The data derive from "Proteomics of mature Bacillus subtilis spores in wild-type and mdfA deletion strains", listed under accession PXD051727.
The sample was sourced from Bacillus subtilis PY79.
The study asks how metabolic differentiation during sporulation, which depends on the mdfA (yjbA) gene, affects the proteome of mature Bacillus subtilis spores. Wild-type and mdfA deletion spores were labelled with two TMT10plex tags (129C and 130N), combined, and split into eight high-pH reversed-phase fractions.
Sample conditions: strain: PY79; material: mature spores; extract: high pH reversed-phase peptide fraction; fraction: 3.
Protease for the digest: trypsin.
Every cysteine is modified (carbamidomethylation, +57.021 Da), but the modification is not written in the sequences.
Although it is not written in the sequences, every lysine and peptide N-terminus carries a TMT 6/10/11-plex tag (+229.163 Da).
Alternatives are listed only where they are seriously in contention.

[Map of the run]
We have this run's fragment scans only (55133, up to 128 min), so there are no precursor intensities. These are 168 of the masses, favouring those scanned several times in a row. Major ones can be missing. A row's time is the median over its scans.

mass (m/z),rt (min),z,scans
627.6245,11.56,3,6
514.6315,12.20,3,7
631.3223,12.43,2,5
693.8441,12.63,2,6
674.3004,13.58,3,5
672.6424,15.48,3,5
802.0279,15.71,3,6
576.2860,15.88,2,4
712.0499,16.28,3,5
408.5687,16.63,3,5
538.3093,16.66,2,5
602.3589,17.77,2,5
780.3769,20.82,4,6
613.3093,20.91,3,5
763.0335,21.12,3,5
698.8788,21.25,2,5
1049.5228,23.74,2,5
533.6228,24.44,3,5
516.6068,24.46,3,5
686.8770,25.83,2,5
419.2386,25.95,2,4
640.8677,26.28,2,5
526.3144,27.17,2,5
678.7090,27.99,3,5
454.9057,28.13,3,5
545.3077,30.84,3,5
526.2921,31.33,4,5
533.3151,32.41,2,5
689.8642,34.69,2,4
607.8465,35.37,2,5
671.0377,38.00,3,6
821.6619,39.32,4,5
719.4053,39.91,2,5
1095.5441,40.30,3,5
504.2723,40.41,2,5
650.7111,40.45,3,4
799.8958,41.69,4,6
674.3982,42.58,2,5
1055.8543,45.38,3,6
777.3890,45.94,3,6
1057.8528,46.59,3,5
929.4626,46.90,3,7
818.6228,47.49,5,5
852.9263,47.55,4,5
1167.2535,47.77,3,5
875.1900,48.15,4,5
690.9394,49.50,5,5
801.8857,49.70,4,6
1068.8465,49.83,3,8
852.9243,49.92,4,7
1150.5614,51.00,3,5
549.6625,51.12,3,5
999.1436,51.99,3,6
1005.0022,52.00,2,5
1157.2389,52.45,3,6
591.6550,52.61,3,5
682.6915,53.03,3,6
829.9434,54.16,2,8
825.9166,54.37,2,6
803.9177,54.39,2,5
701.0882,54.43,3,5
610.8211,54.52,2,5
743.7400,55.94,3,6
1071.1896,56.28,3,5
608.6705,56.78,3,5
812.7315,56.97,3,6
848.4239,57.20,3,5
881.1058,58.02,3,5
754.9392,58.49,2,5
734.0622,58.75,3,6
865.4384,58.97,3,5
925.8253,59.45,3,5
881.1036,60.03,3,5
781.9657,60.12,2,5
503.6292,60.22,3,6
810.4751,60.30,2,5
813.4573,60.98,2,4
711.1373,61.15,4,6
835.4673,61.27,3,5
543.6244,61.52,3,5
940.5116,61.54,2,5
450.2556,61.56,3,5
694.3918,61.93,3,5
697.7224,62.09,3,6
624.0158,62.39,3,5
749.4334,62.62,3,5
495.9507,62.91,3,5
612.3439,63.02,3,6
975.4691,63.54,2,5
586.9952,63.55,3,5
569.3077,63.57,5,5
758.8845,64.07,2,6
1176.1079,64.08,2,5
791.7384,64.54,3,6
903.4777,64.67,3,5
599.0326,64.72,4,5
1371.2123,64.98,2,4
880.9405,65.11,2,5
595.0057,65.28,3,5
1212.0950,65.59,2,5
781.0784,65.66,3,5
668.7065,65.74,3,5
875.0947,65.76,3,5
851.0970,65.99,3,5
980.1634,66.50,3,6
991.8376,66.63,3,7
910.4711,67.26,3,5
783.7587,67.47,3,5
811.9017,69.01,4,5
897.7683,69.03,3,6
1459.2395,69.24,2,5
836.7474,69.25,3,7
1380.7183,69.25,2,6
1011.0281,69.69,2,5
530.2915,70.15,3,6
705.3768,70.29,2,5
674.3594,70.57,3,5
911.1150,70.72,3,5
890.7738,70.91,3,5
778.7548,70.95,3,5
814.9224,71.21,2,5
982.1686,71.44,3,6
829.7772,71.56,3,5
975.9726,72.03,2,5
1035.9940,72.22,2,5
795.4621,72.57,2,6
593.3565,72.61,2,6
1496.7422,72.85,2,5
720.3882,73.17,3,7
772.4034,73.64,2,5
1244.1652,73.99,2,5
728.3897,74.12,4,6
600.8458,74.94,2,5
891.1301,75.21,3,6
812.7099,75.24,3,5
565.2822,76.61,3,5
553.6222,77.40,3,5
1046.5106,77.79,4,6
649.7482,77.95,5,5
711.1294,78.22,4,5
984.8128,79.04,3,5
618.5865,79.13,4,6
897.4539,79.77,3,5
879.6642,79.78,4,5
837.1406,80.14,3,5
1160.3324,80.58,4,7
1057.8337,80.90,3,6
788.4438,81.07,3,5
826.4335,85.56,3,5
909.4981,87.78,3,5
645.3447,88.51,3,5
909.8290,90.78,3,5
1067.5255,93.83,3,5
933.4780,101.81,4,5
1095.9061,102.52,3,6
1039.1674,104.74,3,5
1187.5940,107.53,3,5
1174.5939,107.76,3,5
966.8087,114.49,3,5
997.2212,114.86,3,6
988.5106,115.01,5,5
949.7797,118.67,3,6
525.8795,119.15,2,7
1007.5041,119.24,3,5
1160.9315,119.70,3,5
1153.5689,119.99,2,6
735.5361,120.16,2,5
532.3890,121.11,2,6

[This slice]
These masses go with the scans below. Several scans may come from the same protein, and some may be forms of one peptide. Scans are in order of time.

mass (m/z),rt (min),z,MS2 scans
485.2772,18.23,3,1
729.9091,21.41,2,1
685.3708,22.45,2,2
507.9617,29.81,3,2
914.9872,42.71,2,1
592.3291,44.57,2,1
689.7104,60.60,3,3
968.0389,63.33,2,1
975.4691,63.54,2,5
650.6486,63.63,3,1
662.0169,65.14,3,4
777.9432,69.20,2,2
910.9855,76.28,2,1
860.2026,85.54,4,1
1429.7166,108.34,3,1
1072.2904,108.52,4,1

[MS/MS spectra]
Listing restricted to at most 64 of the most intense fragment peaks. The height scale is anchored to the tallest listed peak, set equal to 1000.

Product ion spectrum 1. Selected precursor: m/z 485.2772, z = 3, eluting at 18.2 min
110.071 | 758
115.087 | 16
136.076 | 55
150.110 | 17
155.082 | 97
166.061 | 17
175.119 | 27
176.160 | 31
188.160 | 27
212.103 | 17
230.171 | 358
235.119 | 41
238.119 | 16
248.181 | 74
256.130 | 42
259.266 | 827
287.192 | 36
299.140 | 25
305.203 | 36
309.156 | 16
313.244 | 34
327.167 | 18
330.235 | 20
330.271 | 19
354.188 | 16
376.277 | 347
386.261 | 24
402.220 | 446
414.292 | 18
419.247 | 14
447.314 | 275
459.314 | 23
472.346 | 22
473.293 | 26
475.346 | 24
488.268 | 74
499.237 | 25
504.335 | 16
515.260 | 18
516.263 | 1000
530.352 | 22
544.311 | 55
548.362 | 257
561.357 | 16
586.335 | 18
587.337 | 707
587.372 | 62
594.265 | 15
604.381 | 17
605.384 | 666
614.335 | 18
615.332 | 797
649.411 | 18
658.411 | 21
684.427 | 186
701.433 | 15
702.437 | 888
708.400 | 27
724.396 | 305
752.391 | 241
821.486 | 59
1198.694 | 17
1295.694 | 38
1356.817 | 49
Candidate: GN[Deamidated]NVHPGTAK
Match confidence: 98%
Source protein: Peptidase T (pepT, P55179)
Peaks accounted for: immonium H = 110.071; PG internal = 155.082; tag ion = 230.171; HP internal = 235.119; PGT-H2O internal = 238.119; PGT internal = 256.130; b1+ = 287.192; PGTA internal = 327.167; y1+ = 376.277; b2+ = 402.220; y2+ = 447.314; a3+ = 488.268; b3-NH3+ = 499.237; b3+ = 516.263; y3-H2O+ = 530.352; y3+ = 548.362; a4+ = 587.337; y4-H2O+ = 587.372; y4+ = 605.384; b4+ = 615.332; y5-H2O+ = 684.427; y5+ = 702.437; a5+ = 724.396; b5+ = 752.391; y6-H2O+ = 821.486

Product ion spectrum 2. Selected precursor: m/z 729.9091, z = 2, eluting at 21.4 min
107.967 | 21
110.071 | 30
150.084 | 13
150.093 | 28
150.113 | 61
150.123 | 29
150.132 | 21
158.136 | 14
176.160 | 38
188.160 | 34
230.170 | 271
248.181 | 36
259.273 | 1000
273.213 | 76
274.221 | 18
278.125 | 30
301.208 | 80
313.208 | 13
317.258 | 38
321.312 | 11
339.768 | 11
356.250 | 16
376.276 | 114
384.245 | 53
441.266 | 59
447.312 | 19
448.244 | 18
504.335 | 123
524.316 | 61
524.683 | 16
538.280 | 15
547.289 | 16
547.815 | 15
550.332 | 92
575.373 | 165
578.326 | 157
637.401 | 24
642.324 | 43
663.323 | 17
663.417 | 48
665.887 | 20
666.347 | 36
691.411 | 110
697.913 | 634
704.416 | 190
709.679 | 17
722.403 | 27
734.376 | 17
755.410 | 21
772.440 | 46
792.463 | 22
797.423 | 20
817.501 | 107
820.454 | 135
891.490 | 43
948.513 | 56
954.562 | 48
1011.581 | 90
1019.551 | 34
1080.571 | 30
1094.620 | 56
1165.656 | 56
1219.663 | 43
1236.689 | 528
Candidate: AM[Oxidation]GHIEAGAK
Match confidence: 99%
Source protein: Glyceraldehyde-3-phosphate dehydrogenase 2 (gapB, O34425)
Peaks accounted for: immonium H = 110.071; tag ion = 230.170; a1+ = 273.213; b1+ = 301.208; y1+ = 376.276; b2-CH4SO+ = 384.245; b3-CH4SO+ = 441.266; y2+ = 447.312; b2+ = 448.244; y3+ = 504.335; y4+ = 575.373; b4-CH4SO+ = 578.326; b4+ = 642.324; b5-CH4SO+ = 691.411; prec-CH4SO++ = 697.913; y5+ = 704.416; b5+ = 755.410; y6+ = 817.501; b6-CH4SO+ = 820.454; b7-CH4SO+ = 891.490; b8-CH4SO+ = 948.513; y7+ = 954.562; y8+ = 1011.581; b9-CH4SO+ = 1019.551; y9-CH4SO+ = 1094.620

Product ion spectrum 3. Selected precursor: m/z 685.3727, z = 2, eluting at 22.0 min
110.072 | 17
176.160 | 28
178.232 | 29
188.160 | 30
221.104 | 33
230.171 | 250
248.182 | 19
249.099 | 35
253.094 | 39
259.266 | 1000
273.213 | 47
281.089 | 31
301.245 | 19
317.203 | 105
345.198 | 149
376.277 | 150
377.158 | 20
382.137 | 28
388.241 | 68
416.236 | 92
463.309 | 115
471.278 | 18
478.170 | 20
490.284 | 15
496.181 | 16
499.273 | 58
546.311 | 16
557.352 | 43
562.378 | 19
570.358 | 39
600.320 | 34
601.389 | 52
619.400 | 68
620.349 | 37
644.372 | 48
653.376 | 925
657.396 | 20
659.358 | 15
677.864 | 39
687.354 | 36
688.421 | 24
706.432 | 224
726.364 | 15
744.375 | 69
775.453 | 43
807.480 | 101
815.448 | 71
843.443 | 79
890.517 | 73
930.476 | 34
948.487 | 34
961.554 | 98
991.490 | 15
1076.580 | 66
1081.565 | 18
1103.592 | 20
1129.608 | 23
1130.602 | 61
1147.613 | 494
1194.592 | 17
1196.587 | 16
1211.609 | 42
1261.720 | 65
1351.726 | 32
Candidate: DAM[Oxidation]TSGVSK
Match confidence: 99%
Source protein: HTH-type transcriptional regulator SinR (sinR, P06533)
Peaks accounted for: tag ion = 230.171; a1+ = 317.203; b1+ = 345.198; y1+ = 376.277; a2+ = 388.241; b2+ = 416.236; y2+ = 463.309; b3-CH4SO+ = 499.273; y3+ = 562.378; b4-CH4SO+ = 600.320; y4-H2O+ = 601.389; y4+ = 619.400; prec-CH4SO++ = 653.376; b5-CH4SO+ = 687.354; y5-H2O+ = 688.421; y5+ = 706.432; b6-CH4SO+ = 744.375; y6+ = 807.480; b7-CH4SO+ = 843.443; y7-CH4SO+ = 890.517; b8-CH4SO+ = 930.476; y8-CH4SO+ = 961.554

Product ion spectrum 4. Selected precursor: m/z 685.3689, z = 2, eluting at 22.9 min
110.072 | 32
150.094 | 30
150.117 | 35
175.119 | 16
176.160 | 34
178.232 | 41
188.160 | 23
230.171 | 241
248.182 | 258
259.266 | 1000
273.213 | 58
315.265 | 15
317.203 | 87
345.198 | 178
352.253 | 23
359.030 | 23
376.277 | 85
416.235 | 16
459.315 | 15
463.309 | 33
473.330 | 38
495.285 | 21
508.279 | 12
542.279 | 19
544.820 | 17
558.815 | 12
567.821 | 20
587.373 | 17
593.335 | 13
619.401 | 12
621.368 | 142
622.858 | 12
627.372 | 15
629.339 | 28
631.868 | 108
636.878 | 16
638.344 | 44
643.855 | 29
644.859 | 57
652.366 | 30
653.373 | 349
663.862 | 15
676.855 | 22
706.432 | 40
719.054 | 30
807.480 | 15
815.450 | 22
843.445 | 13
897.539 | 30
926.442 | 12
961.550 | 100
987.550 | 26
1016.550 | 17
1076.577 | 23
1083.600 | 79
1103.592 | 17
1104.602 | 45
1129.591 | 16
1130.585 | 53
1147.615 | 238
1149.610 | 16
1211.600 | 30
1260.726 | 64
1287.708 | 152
The same precursor as scan 3. The peaks in common include that scan's b1+, b2+, y1+, y2+, y4+, y5+ and y6+.
Candidate: DAM[Oxidation]TSGVSK
Match confidence: 90%
Source protein: HTH-type transcriptional regulator SinR (sinR, P06533)
Peaks accounted for: tag ion = 230.171; a1+ = 317.203; b1+ = 345.198; y1+ = 376.277; b2+ = 416.235; y2+ = 463.309; y4+ = 619.401; prec-CH4SO++ = 653.373; y5+ = 706.432; y6+ = 807.480; b7-CH4SO+ = 843.445; y8-CH4SO+ = 961.550

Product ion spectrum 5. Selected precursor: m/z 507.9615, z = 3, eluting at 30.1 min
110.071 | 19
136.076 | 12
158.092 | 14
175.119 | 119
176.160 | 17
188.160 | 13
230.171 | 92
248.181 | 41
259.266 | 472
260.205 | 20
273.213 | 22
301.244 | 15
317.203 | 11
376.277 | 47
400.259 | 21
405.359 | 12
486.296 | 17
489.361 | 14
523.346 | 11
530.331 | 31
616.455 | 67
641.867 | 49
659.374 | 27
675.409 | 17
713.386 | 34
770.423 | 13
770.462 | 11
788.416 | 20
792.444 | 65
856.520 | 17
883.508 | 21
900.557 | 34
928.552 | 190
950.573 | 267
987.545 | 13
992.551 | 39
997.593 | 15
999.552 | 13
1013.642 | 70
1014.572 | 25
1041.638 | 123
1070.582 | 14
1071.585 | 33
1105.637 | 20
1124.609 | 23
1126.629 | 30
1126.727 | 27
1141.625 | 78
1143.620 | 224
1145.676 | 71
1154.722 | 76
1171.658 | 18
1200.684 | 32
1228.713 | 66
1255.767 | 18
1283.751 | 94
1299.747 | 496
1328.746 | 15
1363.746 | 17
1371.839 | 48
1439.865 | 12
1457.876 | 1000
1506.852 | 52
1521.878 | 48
Candidate: M[Oxidation]KEEIIER
Match confidence: 90%
Source protein: Peptidase T (pepT, P55179)
Peaks accounted for: y1-NH3+ = 158.092; y1+ = 175.119; tag ion = 230.171; y4+ = 530.331; y5+ = 659.374; y6+ = 788.416; b4-CH4SO+ = 928.552; b4+ = 992.551; b5-CH4SO+ = 1041.638; b5+ = 1105.637; y7+ = 1145.676; b6-CH4SO+ = 1154.722; prec+ = 1521.878

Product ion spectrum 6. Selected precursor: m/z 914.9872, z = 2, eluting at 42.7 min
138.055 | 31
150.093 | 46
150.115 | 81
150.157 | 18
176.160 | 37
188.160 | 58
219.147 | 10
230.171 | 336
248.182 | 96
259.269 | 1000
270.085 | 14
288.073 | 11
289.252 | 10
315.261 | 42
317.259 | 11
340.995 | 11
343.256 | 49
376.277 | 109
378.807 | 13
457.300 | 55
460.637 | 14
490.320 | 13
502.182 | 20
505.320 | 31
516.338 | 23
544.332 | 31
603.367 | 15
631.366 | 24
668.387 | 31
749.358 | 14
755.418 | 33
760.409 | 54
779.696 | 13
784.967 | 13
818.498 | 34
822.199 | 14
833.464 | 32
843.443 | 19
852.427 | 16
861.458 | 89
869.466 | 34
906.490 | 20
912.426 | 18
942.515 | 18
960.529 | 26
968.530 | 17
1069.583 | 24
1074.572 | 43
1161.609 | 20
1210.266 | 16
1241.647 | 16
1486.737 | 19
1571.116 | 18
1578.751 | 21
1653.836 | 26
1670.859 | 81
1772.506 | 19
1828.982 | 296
Candidate: LNSSETVNSYEK
Match confidence: 99%
Source protein: DNA-entry nuclease inhibitor (nin, P12669)
Peaks accounted for: tag ion = 230.171; a1+ = 315.261; b1+ = 343.256; y1+ = 376.277; b2+ = 457.300; y2+ = 505.320; a3+ = 516.338; b3+ = 544.332; a4+ = 603.367; b4+ = 631.366; y3+ = 668.387; y4+ = 755.418; b5+ = 760.409; a6+ = 833.464; b6-H2O+ = 843.443; y5-NH3+ = 852.427; b6+ = 861.458; y5+ = 869.466; prec-NH3++ = 906.490; b7-H2O+ = 942.515; b7+ = 960.529; y6+ = 968.530; y7+ = 1069.583; b8+ = 1074.572; b9+ = 1161.609; y11+ = 1486.737; prec+ = 1828.982

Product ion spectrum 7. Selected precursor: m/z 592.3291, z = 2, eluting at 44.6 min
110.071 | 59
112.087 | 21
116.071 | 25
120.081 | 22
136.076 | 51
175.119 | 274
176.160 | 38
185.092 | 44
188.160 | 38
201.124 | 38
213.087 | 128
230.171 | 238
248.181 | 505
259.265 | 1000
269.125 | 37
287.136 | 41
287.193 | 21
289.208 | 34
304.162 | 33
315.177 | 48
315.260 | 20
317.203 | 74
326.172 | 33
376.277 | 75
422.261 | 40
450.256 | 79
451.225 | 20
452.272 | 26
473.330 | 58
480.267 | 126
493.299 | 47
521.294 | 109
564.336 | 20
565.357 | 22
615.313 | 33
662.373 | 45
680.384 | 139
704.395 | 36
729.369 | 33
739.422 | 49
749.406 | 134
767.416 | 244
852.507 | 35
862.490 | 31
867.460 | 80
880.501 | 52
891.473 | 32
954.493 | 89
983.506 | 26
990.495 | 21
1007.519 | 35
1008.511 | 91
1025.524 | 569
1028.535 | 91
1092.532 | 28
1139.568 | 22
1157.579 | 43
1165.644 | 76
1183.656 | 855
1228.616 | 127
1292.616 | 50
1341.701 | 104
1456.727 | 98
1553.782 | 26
Candidate: SYLSSIER
Match confidence: 99%
Source protein: HTH-type transcriptional regulator SinR (sinR, P06533)
Peaks accounted for: immonium R-NH3 = 112.087; immonium Y = 136.076; y1+ = 175.119; tag ion = 230.171; y2-NH3+ = 287.136; a1+ = 289.208; y2+ = 304.162; b1+ = 317.203; a2+ = 452.272; b2+ = 480.267; a3+ = 565.357; b4-H2O+ = 662.373; b4+ = 680.384; y6+ = 704.395; a5+ = 739.422; b5-H2O+ = 749.406; b5+ = 767.416; a6+ = 852.507; b6-H2O+ = 862.490; y7+ = 867.460; b6+ = 880.501; prec+ = 1183.656

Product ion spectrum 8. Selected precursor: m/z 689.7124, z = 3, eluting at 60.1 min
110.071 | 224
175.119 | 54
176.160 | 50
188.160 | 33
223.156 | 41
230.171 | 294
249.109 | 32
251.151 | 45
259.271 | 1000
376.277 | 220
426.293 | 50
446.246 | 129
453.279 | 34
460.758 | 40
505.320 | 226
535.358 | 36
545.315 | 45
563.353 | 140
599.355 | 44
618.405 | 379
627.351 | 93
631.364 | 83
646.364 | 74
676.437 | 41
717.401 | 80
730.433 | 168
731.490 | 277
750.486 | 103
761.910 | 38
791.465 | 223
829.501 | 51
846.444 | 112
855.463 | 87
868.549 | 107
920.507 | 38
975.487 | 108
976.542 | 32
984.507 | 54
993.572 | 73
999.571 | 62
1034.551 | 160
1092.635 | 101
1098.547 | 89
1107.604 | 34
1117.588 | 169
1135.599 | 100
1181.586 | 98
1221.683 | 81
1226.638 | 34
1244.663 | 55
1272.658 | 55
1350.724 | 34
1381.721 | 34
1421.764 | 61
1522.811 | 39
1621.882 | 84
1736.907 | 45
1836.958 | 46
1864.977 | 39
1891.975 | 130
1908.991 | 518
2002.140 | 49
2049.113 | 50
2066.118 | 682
Candidate: TDVTAEEVNEAFKR
Match confidence: 99%
Source protein: Glyceraldehyde-3-phosphate dehydrogenase 2 (gapB, O34425)
Peaks accounted for: y1+ = 175.119; tag ion = 230.171; b2+ = 446.246; b3+ = 545.315; b4+ = 646.364; b5+ = 717.401; y4+ = 750.486; y11++ = 761.910; b6+ = 846.444; b7+ = 975.487; y6-NH3+ = 976.542; y6+ = 993.572; y7+ = 1092.635; y8+ = 1221.683; y9+ = 1350.724; y10+ = 1421.764; y11+ = 1522.811; y12+ = 1621.882; y13+ = 1736.907

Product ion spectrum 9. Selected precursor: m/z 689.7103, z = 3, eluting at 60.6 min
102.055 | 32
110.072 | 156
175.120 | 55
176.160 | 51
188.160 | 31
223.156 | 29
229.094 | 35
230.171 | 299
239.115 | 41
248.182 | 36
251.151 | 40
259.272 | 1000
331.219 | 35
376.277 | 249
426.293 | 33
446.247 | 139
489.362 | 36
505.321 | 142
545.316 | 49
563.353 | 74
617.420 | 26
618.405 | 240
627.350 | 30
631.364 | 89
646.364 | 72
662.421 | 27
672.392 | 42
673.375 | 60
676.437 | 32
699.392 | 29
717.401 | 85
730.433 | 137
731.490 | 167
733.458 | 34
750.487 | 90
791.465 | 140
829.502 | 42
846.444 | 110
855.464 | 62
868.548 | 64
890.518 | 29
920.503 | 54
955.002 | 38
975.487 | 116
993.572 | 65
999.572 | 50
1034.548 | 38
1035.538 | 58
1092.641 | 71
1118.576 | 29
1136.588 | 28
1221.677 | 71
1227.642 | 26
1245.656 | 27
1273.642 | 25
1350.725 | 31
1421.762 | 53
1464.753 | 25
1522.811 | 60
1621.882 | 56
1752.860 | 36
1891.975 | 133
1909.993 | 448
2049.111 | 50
Same precursor as scan 8. Shared peaks include that scan's y4+, y6+, y7+, y8+, y9+, y10+, y11+ and y12+.
Candidate: TDVTAEEVNEAFKR
Match confidence: 99%
Source protein: Glyceraldehyde-3-phosphate dehydrogenase 2 (gapB, O34425)
Peaks accounted for: immonium E = 102.055; y1+ = 175.120; tag ion = 230.171; b1+ = 331.219; b2+ = 446.247; b3+ = 545.316; b4+ = 646.364; y3-NH3+ = 662.421; b5-H2O+ = 699.392; b5+ = 717.401; y4-NH3+ = 733.458; y4+ = 750.487; b6+ = 846.444; b7+ = 975.487; y6+ = 993.572; y7+ = 1092.641; y8+ = 1221.677; y9+ = 1350.725; y10+ = 1421.762; y11+ = 1522.811; y12+ = 1621.882

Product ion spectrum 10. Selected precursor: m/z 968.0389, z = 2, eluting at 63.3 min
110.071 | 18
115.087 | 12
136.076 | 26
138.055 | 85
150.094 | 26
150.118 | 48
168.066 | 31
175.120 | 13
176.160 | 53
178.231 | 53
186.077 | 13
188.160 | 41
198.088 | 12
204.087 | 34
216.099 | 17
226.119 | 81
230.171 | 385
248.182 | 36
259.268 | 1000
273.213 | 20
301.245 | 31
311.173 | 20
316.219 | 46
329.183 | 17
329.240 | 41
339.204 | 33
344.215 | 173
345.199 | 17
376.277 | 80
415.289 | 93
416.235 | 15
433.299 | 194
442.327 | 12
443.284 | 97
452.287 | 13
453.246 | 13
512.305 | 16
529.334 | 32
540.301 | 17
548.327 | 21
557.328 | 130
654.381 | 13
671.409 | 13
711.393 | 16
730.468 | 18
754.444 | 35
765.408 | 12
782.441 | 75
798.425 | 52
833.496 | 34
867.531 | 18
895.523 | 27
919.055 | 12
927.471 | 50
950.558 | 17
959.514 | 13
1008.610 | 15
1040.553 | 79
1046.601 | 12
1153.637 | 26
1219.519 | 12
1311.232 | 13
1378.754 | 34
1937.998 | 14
Candidate: NVNPQIIESYDGK
Match confidence: 90%
Source protein: Peptidase T (pepT, P55179)
Peaks accounted for: immonium Y = 136.076; tag ion = 230.171; VNP internal = 311.173; a1+ = 316.219; PQI internal = 339.204; b1+ = 344.215; y1+ = 376.277; a2+ = 415.289; y2+ = 433.299; b2+ = 443.284; PQII internal = 452.287; NPQI internal = 453.246; a3+ = 529.334; b3-NH3+ = 540.301; y3+ = 548.327; b3+ = 557.328; b4+ = 654.381; y4+ = 711.393; a5+ = 754.444; b5-NH3+ = 765.408; b5+ = 782.441; y5+ = 798.425; a6+ = 867.531; b6+ = 895.523; y6+ = 927.471; b7+ = 1008.610; y7+ = 1040.553; y8+ = 1153.637; y10+ = 1378.754

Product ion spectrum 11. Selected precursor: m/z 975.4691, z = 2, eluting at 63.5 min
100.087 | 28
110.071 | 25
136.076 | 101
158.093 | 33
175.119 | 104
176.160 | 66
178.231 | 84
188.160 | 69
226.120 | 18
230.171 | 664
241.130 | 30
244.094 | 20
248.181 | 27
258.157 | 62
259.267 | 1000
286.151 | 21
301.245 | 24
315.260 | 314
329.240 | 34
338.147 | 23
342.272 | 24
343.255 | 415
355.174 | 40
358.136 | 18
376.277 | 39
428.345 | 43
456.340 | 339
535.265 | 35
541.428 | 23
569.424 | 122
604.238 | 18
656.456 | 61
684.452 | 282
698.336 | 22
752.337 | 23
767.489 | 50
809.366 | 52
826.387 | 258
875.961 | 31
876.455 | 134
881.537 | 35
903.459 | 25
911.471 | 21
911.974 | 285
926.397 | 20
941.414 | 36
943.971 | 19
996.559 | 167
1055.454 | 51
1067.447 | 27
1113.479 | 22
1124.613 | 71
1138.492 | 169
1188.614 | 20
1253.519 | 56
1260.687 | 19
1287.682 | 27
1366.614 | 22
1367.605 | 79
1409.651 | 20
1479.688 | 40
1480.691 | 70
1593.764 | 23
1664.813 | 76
Candidate: ILLDM[Oxidation]NDQYYNM[Oxidation]R
Match confidence: 99%
Source protein: Peptidase T (pepT, P55179)
Peaks accounted for: immonium Y = 136.076; y1-NH3+ = 158.093; y1+ = 175.119; tag ion = 230.171; y2-CH4SO+ = 258.157; a1+ = 315.260; b1+ = 343.255; NDQ internal = 358.136; a2+ = 428.345; b2+ = 456.340; y4-CH4SO+ = 535.265; a3+ = 541.428; b3+ = 569.424; a4+ = 656.456; b4+ = 684.452; b5-CH4SO+ = 767.489; y6-CH4SO+ = 826.387; b6-CH4SO+ = 881.537; y7-CH4SO+ = 941.414; b7-CH4SO+ = 996.559; y8-CH4SO+ = 1055.454; b8-CH4SO+ = 1124.613; b8+ = 1188.614; b9-CH4SO+ = 1287.682

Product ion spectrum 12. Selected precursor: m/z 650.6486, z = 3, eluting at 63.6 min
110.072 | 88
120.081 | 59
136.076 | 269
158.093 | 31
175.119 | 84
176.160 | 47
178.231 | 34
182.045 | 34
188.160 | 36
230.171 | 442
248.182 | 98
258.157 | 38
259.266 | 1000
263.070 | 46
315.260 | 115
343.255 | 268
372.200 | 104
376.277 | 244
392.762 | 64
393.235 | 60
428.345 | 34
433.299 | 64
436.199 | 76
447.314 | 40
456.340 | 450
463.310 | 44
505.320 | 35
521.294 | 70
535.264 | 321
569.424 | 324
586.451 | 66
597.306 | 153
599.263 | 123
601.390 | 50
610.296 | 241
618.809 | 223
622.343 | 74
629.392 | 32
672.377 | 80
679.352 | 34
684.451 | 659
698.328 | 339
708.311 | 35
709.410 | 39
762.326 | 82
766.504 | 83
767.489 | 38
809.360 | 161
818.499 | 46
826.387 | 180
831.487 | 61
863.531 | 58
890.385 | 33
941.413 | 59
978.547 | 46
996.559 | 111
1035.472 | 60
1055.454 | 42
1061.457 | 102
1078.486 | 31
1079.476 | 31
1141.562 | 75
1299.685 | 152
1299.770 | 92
Same neutral mass as scan 11, in a different charge state and at about the same time. The peaks in common include that scan's b1+, b2+, b3+, b4+ and y1+.
Candidate: ILLDM[Oxidation]NDQYYNM[Oxidation]R
Match confidence: 99%
Source protein: Peptidase T (pepT, P55179)
Peaks accounted for: immonium Y = 136.076; y1-NH3+ = 158.093; y1+ = 175.119; tag ion = 230.171; y2-CH4SO+ = 258.157; a1+ = 315.260; b1+ = 343.255; y3-CH4SO+ = 372.200; a2+ = 428.345; y3+ = 436.199; b2+ = 456.340; y4-CH4SO+ = 535.264; b3+ = 569.424; y4+ = 599.263; b4+ = 684.451; y5-CH4SO+ = 698.328; y5+ = 762.326; b5-CH4SO+ = 767.489; y6-CH4SO+ = 826.387; b5+ = 831.487; y6+ = 890.385; y7-CH4SO+ = 941.413; b7-CH4SO+ = 996.559; y8-CH4SO+ = 1055.454

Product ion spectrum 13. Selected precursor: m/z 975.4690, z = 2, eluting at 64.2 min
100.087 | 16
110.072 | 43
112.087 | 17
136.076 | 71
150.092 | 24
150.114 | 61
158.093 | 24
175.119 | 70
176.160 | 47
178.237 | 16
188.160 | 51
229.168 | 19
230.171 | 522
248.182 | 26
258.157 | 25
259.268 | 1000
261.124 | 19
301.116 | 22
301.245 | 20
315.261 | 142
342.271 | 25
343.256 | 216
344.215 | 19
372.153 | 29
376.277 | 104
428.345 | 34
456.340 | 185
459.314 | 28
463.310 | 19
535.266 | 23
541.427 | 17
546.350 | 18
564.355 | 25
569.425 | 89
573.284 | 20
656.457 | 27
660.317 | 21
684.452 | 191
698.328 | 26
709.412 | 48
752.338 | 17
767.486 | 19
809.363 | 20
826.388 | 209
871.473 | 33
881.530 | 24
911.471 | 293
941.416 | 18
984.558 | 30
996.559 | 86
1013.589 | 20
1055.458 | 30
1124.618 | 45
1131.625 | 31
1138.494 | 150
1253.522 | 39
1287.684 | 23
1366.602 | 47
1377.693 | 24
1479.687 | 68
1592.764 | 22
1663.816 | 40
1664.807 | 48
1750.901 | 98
The same precursor as scan 11. Shared peaks include scan 11's b1+, b2+, b3+, b4+ and y1+.
Candidate: ILLDM[Oxidation]NDQYYNM[Oxidation]R
Match confidence: 90%
Source protein: Peptidase T (pepT, P55179)
Peaks accounted for: immonium R-NH3 = 112.087; immonium Y = 136.076; y1-NH3+ = 158.093; y1+ = 175.119; tag ion = 230.171; y2-CH4SO+ = 258.157; a1+ = 315.261; b1+ = 343.256; a2+ = 428.345; b2+ = 456.340; y4-CH4SO+ = 535.266; a3+ = 541.427; b3+ = 569.425; a4+ = 656.457; b4+ = 684.452; y5-CH4SO+ = 698.328; b5-CH4SO+ = 767.486; y6-CH4SO+ = 826.388; b6-CH4SO+ = 881.530; y7-CH4SO+ = 941.416; b7-CH4SO+ = 996.559; y8-CH4SO+ = 1055.458; b8-CH4SO+ = 1124.618; b9-CH4SO+ = 1287.684

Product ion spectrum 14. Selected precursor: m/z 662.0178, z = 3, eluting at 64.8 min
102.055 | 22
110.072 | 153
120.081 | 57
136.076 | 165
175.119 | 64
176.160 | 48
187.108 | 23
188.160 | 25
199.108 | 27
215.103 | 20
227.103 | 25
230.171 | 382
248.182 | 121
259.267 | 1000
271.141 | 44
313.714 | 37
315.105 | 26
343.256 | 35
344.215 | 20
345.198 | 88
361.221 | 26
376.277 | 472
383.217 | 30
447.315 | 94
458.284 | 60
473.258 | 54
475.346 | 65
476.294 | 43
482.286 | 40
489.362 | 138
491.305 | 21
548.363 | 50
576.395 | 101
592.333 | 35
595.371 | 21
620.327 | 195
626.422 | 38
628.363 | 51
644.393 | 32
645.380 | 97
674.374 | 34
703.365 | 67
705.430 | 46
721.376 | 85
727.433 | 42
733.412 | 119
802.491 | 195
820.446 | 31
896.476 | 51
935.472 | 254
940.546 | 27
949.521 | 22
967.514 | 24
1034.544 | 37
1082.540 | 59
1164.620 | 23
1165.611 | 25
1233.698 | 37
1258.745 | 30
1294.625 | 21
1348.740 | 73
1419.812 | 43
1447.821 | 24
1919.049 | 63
Candidate: NFEIYADM[Oxidation]EHLK
Match confidence: 90%
Source protein: CdaA regulatory protein CdaR (cdaR, O34659)
Peaks accounted for: immonium E = 102.055; immonium H = 110.072; immonium F = 120.081; immonium Y = 136.076; tag ion = 230.171; y3++ = 313.714; b1+ = 344.215; y1+ = 376.277; y2+ = 489.362; a3+ = 592.333; b3+ = 620.327; y3+ = 626.422; b4+ = 733.412; b5+ = 896.476; b6+ = 967.514; b7+ = 1082.540; b9-CH4SO+ = 1294.625

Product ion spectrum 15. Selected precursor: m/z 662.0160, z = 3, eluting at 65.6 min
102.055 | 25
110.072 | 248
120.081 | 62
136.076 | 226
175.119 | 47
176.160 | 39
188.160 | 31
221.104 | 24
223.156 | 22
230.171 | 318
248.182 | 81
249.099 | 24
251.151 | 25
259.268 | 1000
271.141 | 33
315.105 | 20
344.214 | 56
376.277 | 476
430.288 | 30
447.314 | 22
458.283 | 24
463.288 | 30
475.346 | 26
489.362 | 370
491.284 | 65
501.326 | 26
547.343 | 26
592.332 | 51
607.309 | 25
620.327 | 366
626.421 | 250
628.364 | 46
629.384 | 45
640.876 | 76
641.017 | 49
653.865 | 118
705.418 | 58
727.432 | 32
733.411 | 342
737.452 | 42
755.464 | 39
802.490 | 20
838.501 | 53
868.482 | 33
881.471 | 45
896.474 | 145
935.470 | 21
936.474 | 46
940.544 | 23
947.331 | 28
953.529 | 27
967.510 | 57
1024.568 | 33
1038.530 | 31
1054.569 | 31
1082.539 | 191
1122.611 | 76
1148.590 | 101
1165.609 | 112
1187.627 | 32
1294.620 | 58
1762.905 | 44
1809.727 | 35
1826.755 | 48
The same precursor as scan 14. Shared peaks include scan 14's b3+, b4+, b5+, b6+, b7+, y1+, y2+ and y3+.
Candidate: NFEIYADM[Oxidation]EHLK
Match confidence: 99%
Source protein: CdaA regulatory protein CdaR (cdaR, O34659)
Peaks accounted for: immonium E = 102.055; immonium H = 110.072; immonium F = 120.081; immonium Y = 136.076; HL-CO internal = 223.156; tag ion = 230.171; HL internal = 251.151; b1+ = 344.214; y1+ = 376.277; a2+ = 463.288; y2+ = 489.362; b2+ = 491.284; a3+ = 592.332; b3+ = 620.327; y3+ = 626.421; a4+ = 705.418; b4+ = 733.411; y4-H2O+ = 737.452; y4+ = 755.464; y5-CH4SO+ = 838.501; a5+ = 868.482; b5+ = 896.474; y6-CH4SO+ = 953.529; b6+ = 967.510; y7-CH4SO+ = 1024.568; b7+ = 1082.539; y8-CH4SO+ = 1187.627; b9-CH4SO+ = 1294.620

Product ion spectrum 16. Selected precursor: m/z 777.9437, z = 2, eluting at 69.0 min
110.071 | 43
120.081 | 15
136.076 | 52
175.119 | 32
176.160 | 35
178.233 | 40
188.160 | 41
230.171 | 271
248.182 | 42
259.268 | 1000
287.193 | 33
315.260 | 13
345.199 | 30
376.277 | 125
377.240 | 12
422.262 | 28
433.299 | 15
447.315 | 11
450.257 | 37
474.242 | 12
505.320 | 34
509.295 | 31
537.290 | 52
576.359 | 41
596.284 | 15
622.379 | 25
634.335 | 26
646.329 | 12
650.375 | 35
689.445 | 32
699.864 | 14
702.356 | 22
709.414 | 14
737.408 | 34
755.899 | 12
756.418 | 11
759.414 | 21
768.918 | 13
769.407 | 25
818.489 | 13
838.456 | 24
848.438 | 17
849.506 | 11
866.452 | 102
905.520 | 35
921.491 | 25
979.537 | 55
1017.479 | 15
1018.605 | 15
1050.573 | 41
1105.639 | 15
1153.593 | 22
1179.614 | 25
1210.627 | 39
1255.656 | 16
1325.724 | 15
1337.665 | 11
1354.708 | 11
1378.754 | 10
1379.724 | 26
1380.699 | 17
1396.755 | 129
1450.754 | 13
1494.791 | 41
Candidate: GYSLSELAEK
Match confidence: 99%
Source protein: HTH-type transcriptional regulator SinR (sinR, P06533)
Peaks accounted for: immonium Y = 136.076; tag ion = 230.171; b1+ = 287.193; y1+ = 376.277; a2+ = 422.262; b2+ = 450.257; y2+ = 505.320; a3+ = 509.295; b3+ = 537.290; y3+ = 576.359; a4+ = 622.379; b4+ = 650.375; y4+ = 689.445; a5+ = 709.414; b5+ = 737.408; y5+ = 818.489; a6+ = 838.456; b6-H2O+ = 848.438; b6+ = 866.452; y6+ = 905.520; b7+ = 979.537; y7+ = 1018.605; b8+ = 1050.573; y8+ = 1105.639; b9+ = 1179.614

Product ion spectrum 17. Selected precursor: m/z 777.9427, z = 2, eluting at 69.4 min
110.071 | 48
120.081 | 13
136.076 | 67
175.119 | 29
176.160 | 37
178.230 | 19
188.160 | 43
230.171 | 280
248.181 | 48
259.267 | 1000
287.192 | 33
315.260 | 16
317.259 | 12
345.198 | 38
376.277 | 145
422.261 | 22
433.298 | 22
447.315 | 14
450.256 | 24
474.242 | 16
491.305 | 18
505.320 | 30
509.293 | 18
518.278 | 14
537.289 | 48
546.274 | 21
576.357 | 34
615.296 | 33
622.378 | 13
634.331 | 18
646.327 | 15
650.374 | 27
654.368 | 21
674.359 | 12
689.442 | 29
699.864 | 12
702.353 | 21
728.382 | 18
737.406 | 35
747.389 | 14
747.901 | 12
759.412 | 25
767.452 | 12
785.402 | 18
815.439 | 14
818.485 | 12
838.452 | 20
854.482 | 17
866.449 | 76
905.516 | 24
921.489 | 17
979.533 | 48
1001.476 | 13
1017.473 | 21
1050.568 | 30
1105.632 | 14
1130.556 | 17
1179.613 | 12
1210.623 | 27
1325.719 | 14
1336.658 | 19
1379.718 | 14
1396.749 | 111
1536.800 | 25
The same precursor as scan 16 and at about the same time. Shared peaks include scan 16's b9+, y1+, y2+, y3+, y4+, y5+, y6+ and y8+.
Candidate: GYSLSELAEK
Match confidence: 99%
Source protein: HTH-type transcriptional regulator SinR (sinR, P06533)
Peaks accounted for: immonium Y = 136.076; tag ion = 230.171; b1+ = 287.192; y1+ = 376.277; a2+ = 422.261; b2+ = 450.256; y2+ = 505.320; a3+ = 509.293; b3+ = 537.289; y3+ = 576.357; a4+ = 622.378; b4+ = 650.374; y4+ = 689.442; b5+ = 737.406; y5+ = 818.485; a6+ = 838.452; b6+ = 866.449; y6+ = 905.516; b7+ = 979.533; b8+ = 1050.568; y8+ = 1105.632; b9+ = 1179.613

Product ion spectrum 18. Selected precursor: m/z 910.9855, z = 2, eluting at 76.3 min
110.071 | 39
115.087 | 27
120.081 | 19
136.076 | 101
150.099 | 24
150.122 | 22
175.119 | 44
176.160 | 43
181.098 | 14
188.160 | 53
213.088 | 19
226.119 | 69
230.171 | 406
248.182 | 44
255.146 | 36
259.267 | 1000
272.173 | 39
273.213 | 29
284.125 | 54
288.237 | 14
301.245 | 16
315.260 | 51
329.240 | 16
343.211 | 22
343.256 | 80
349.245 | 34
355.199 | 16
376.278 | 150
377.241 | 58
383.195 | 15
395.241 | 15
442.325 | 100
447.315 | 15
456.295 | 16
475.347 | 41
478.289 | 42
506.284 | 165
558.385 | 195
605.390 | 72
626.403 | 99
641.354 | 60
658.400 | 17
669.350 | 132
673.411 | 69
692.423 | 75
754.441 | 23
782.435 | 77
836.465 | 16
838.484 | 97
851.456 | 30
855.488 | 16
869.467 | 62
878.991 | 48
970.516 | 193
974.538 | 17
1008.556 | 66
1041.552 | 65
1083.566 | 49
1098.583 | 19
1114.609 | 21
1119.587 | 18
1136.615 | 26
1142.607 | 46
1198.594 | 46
Candidate: FEYISVDN[Deamidated]M[Oxidation]VK isolated at M+1
Match confidence: 85%
Alternative assignments: none of these 15%
Source protein: Peptidase T (pepT, P55179)
Peaks accounted for: immonium F = 120.081; immonium Y = 136.076; tag ion = 230.171; a1+ = 349.245; y1+ = 376.278; b1+ = 377.241; y2+ = 475.347; a2+ = 478.289; b2+ = 506.284; y3-CH4SO+ = 558.385; a3+ = 641.354; b3+ = 669.350; y4-CH4SO+ = 673.411; a4+ = 754.441; b4+ = 782.435; b5-H2O+ = 851.456; b5+ = 869.467; y7-CH4SO+ = 974.538; b7+ = 1083.566; b8+ = 1198.594

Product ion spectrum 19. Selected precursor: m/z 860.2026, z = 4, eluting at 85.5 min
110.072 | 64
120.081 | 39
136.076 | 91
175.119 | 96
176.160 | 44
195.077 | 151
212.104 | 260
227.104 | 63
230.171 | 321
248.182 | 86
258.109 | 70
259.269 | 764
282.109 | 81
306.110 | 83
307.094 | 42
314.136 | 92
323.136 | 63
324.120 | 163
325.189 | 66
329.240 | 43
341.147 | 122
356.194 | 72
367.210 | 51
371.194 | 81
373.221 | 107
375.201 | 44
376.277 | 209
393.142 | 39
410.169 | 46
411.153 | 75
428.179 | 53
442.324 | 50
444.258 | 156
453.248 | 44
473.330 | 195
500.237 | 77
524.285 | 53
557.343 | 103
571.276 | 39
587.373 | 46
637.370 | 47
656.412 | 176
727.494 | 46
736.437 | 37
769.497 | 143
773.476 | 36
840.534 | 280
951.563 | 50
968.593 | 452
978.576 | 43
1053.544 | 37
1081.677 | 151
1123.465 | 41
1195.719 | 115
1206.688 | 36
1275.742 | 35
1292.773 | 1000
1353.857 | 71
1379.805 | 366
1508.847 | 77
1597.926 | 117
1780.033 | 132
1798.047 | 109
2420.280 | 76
Candidate: VILTAPGKN[Deamidated]EDVTIVM[Oxidation]GVNEDQFDAER isolated at M+2
Match confidence: 60%
Alternative assignments: none of these 40%
Source protein: Glyceraldehyde-3-phosphate dehydrogenase 2 (gapB, O34425), if the peptide is right
Peaks accounted for: immonium F = 120.081; y1+ = 175.119; tag ion = 230.171; b1+ = 329.240; y3+ = 375.201; b2+ = 442.324; b5+ = 727.494; y9+ = 1123.465; b9+ = 1353.857; b11+ = 1597.926; b13-H2O+ = 1780.033; b13+ = 1798.047

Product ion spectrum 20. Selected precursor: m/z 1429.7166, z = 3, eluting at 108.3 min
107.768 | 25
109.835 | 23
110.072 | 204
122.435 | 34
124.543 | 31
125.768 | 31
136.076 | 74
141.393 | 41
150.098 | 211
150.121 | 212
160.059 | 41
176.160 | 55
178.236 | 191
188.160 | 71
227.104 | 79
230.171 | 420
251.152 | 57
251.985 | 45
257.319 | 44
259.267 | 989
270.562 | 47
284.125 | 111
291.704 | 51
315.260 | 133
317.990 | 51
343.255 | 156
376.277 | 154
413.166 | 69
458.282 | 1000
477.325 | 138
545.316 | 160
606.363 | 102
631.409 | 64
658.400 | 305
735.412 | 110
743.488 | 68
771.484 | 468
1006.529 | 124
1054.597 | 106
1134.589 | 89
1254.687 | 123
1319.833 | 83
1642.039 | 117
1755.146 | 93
Candidate: LN[Deamidated]SLLPADEAPEYTEGYEGFYHLLSIQGDVEETK
Match confidence: 90%
Source protein: Peptidase T (pepT, P55179)
Peaks accounted for: immonium H = 110.072; immonium Y = 136.076; PE internal = 227.104; tag ion = 230.171; HL internal = 251.152; PAD internal = 284.125; a1+ = 315.260; b1+ = 343.255; y1+ = 376.277; PADE internal = 413.166; b2+ = 458.282; y2+ = 477.325; b3+ = 545.316; y3+ = 606.363; b4+ = 658.400; y4+ = 735.412; a5+ = 743.488; b5+ = 771.484; y7+ = 1006.529; b8+ = 1054.597; y8+ = 1134.589; b10+ = 1254.687

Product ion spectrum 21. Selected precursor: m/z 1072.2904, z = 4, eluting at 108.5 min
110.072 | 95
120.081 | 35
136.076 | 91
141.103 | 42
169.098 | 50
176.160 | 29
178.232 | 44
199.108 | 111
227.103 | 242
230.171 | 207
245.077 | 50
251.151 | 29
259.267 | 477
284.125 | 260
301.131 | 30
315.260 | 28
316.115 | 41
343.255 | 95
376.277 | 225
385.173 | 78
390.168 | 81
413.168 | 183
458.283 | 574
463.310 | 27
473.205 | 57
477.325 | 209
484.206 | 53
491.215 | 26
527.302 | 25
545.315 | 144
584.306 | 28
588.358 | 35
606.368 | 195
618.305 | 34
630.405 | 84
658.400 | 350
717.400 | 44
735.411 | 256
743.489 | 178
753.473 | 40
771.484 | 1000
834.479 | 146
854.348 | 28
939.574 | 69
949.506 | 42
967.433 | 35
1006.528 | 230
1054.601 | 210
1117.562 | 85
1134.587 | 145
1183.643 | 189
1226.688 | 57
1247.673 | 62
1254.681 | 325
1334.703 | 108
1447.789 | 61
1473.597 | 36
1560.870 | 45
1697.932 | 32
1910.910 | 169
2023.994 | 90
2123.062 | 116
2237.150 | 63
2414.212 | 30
Relative to scan 20, the neutral mass is about 1.00 Da lighter. The peaks in common include scan 20's b1+, y1+, y2+, y3+, y4+, y7+ and y8+.
Candidate: LNSLLPADEAPEYTEGYEGFYHLLSIQGDVEETK
Match confidence: 90%
Source protein: Peptidase T (pepT, P55179)
Peaks accounted for: immonium H = 110.072; immonium F = 120.081; immonium Y = 136.076; tag ion = 230.171; PAD internal = 284.125; a1+ = 315.260; ADE internal = 316.115; b1+ = 343.255; y1+ = 376.277; PEY internal = 390.168; PADE internal = 413.168; y2+ = 477.325; PADEA internal = 484.206; PEYT internal = 491.215; b3-NH3+ = 527.302; y3-H2O+ = 588.358; y3+ = 606.368; y4-H2O+ = 717.400; y4+ = 735.411; b5-NH3+ = 753.473; y5+ = 834.479; y6+ = 949.506; y7+ = 1006.528; y8-NH3+ = 1117.562; y8+ = 1134.587; y9+ = 1247.673; y10+ = 1334.703; y11+ = 1447.789; y12+ = 1560.870; y13+ = 1697.932; y19+ = 2414.212

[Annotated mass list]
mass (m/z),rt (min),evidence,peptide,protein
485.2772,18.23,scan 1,GN[Deamidated]NVHPGTAK,pepT
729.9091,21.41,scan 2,AM[Oxidation]GHIEAGAK,gapB
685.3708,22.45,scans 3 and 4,DAM[Oxidation]TSGVSK,sinR
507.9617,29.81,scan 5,M[Oxidation]KEEIIER,pepT
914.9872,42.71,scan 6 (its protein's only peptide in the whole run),LNSSETVNSYEK,nin (rests on one peptide)
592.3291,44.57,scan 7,SYLSSIER,sinR
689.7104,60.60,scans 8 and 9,TDVTAEEVNEAFKR,gapB
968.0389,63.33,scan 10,NVNPQIIESYDGK,pepT
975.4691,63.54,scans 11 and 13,ILLDM[Oxidation]NDQYYNM[Oxidation]R,pepT
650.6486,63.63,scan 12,ILLDM[Oxidation]NDQYYNM[Oxidation]R,pepT
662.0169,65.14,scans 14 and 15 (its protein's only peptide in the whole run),NFEIYADM[Oxidation]EHLK,cdaR (rests on one peptide)
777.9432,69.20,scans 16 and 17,GYSLSELAEK,sinR
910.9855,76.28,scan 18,FEYISVDN[Deamidated]M[Oxidation]VK isolated at M+1,pepT
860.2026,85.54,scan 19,VILTAPGKN[Deamidated]EDVTIVM[Oxidation]GVNEDQFDAER isolated at M+2 (uncertain),"gapB, if the peptide is right"
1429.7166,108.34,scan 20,LN[Deamidated]SLLPADEAPEYTEGYEGFYHLLSIQGDVEETK,pepT
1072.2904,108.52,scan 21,LNSLLPADEAPEYTEGYEGFYHLLSIQGDVEETK,pepT

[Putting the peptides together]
- Scans 1, 5, 10, 11, 12, 13, 18, 20 and 21: 6 peptides of Peptidase T (pepT, P55179). These scans cover residues 1-8, 90-102, 222-231, 244-277, 313-325 and 384-394 of its 410 residues.
- Scans 2, 8 and 9: 2 peptides of Glyceraldehyde-3-phosphate dehydrogenase 2 (gapB, O34425). These scans cover residues 106-115 and 250-263 of its 340 residues. Scan 19 may belong here too.
- Scans 3, 4, 7, 16 and 17: 3 peptides of HTH-type transcriptional regulator SinR (sinR, P06533). These scans cover residues 14-23, 29-36 and 84-92 of its 111 residues.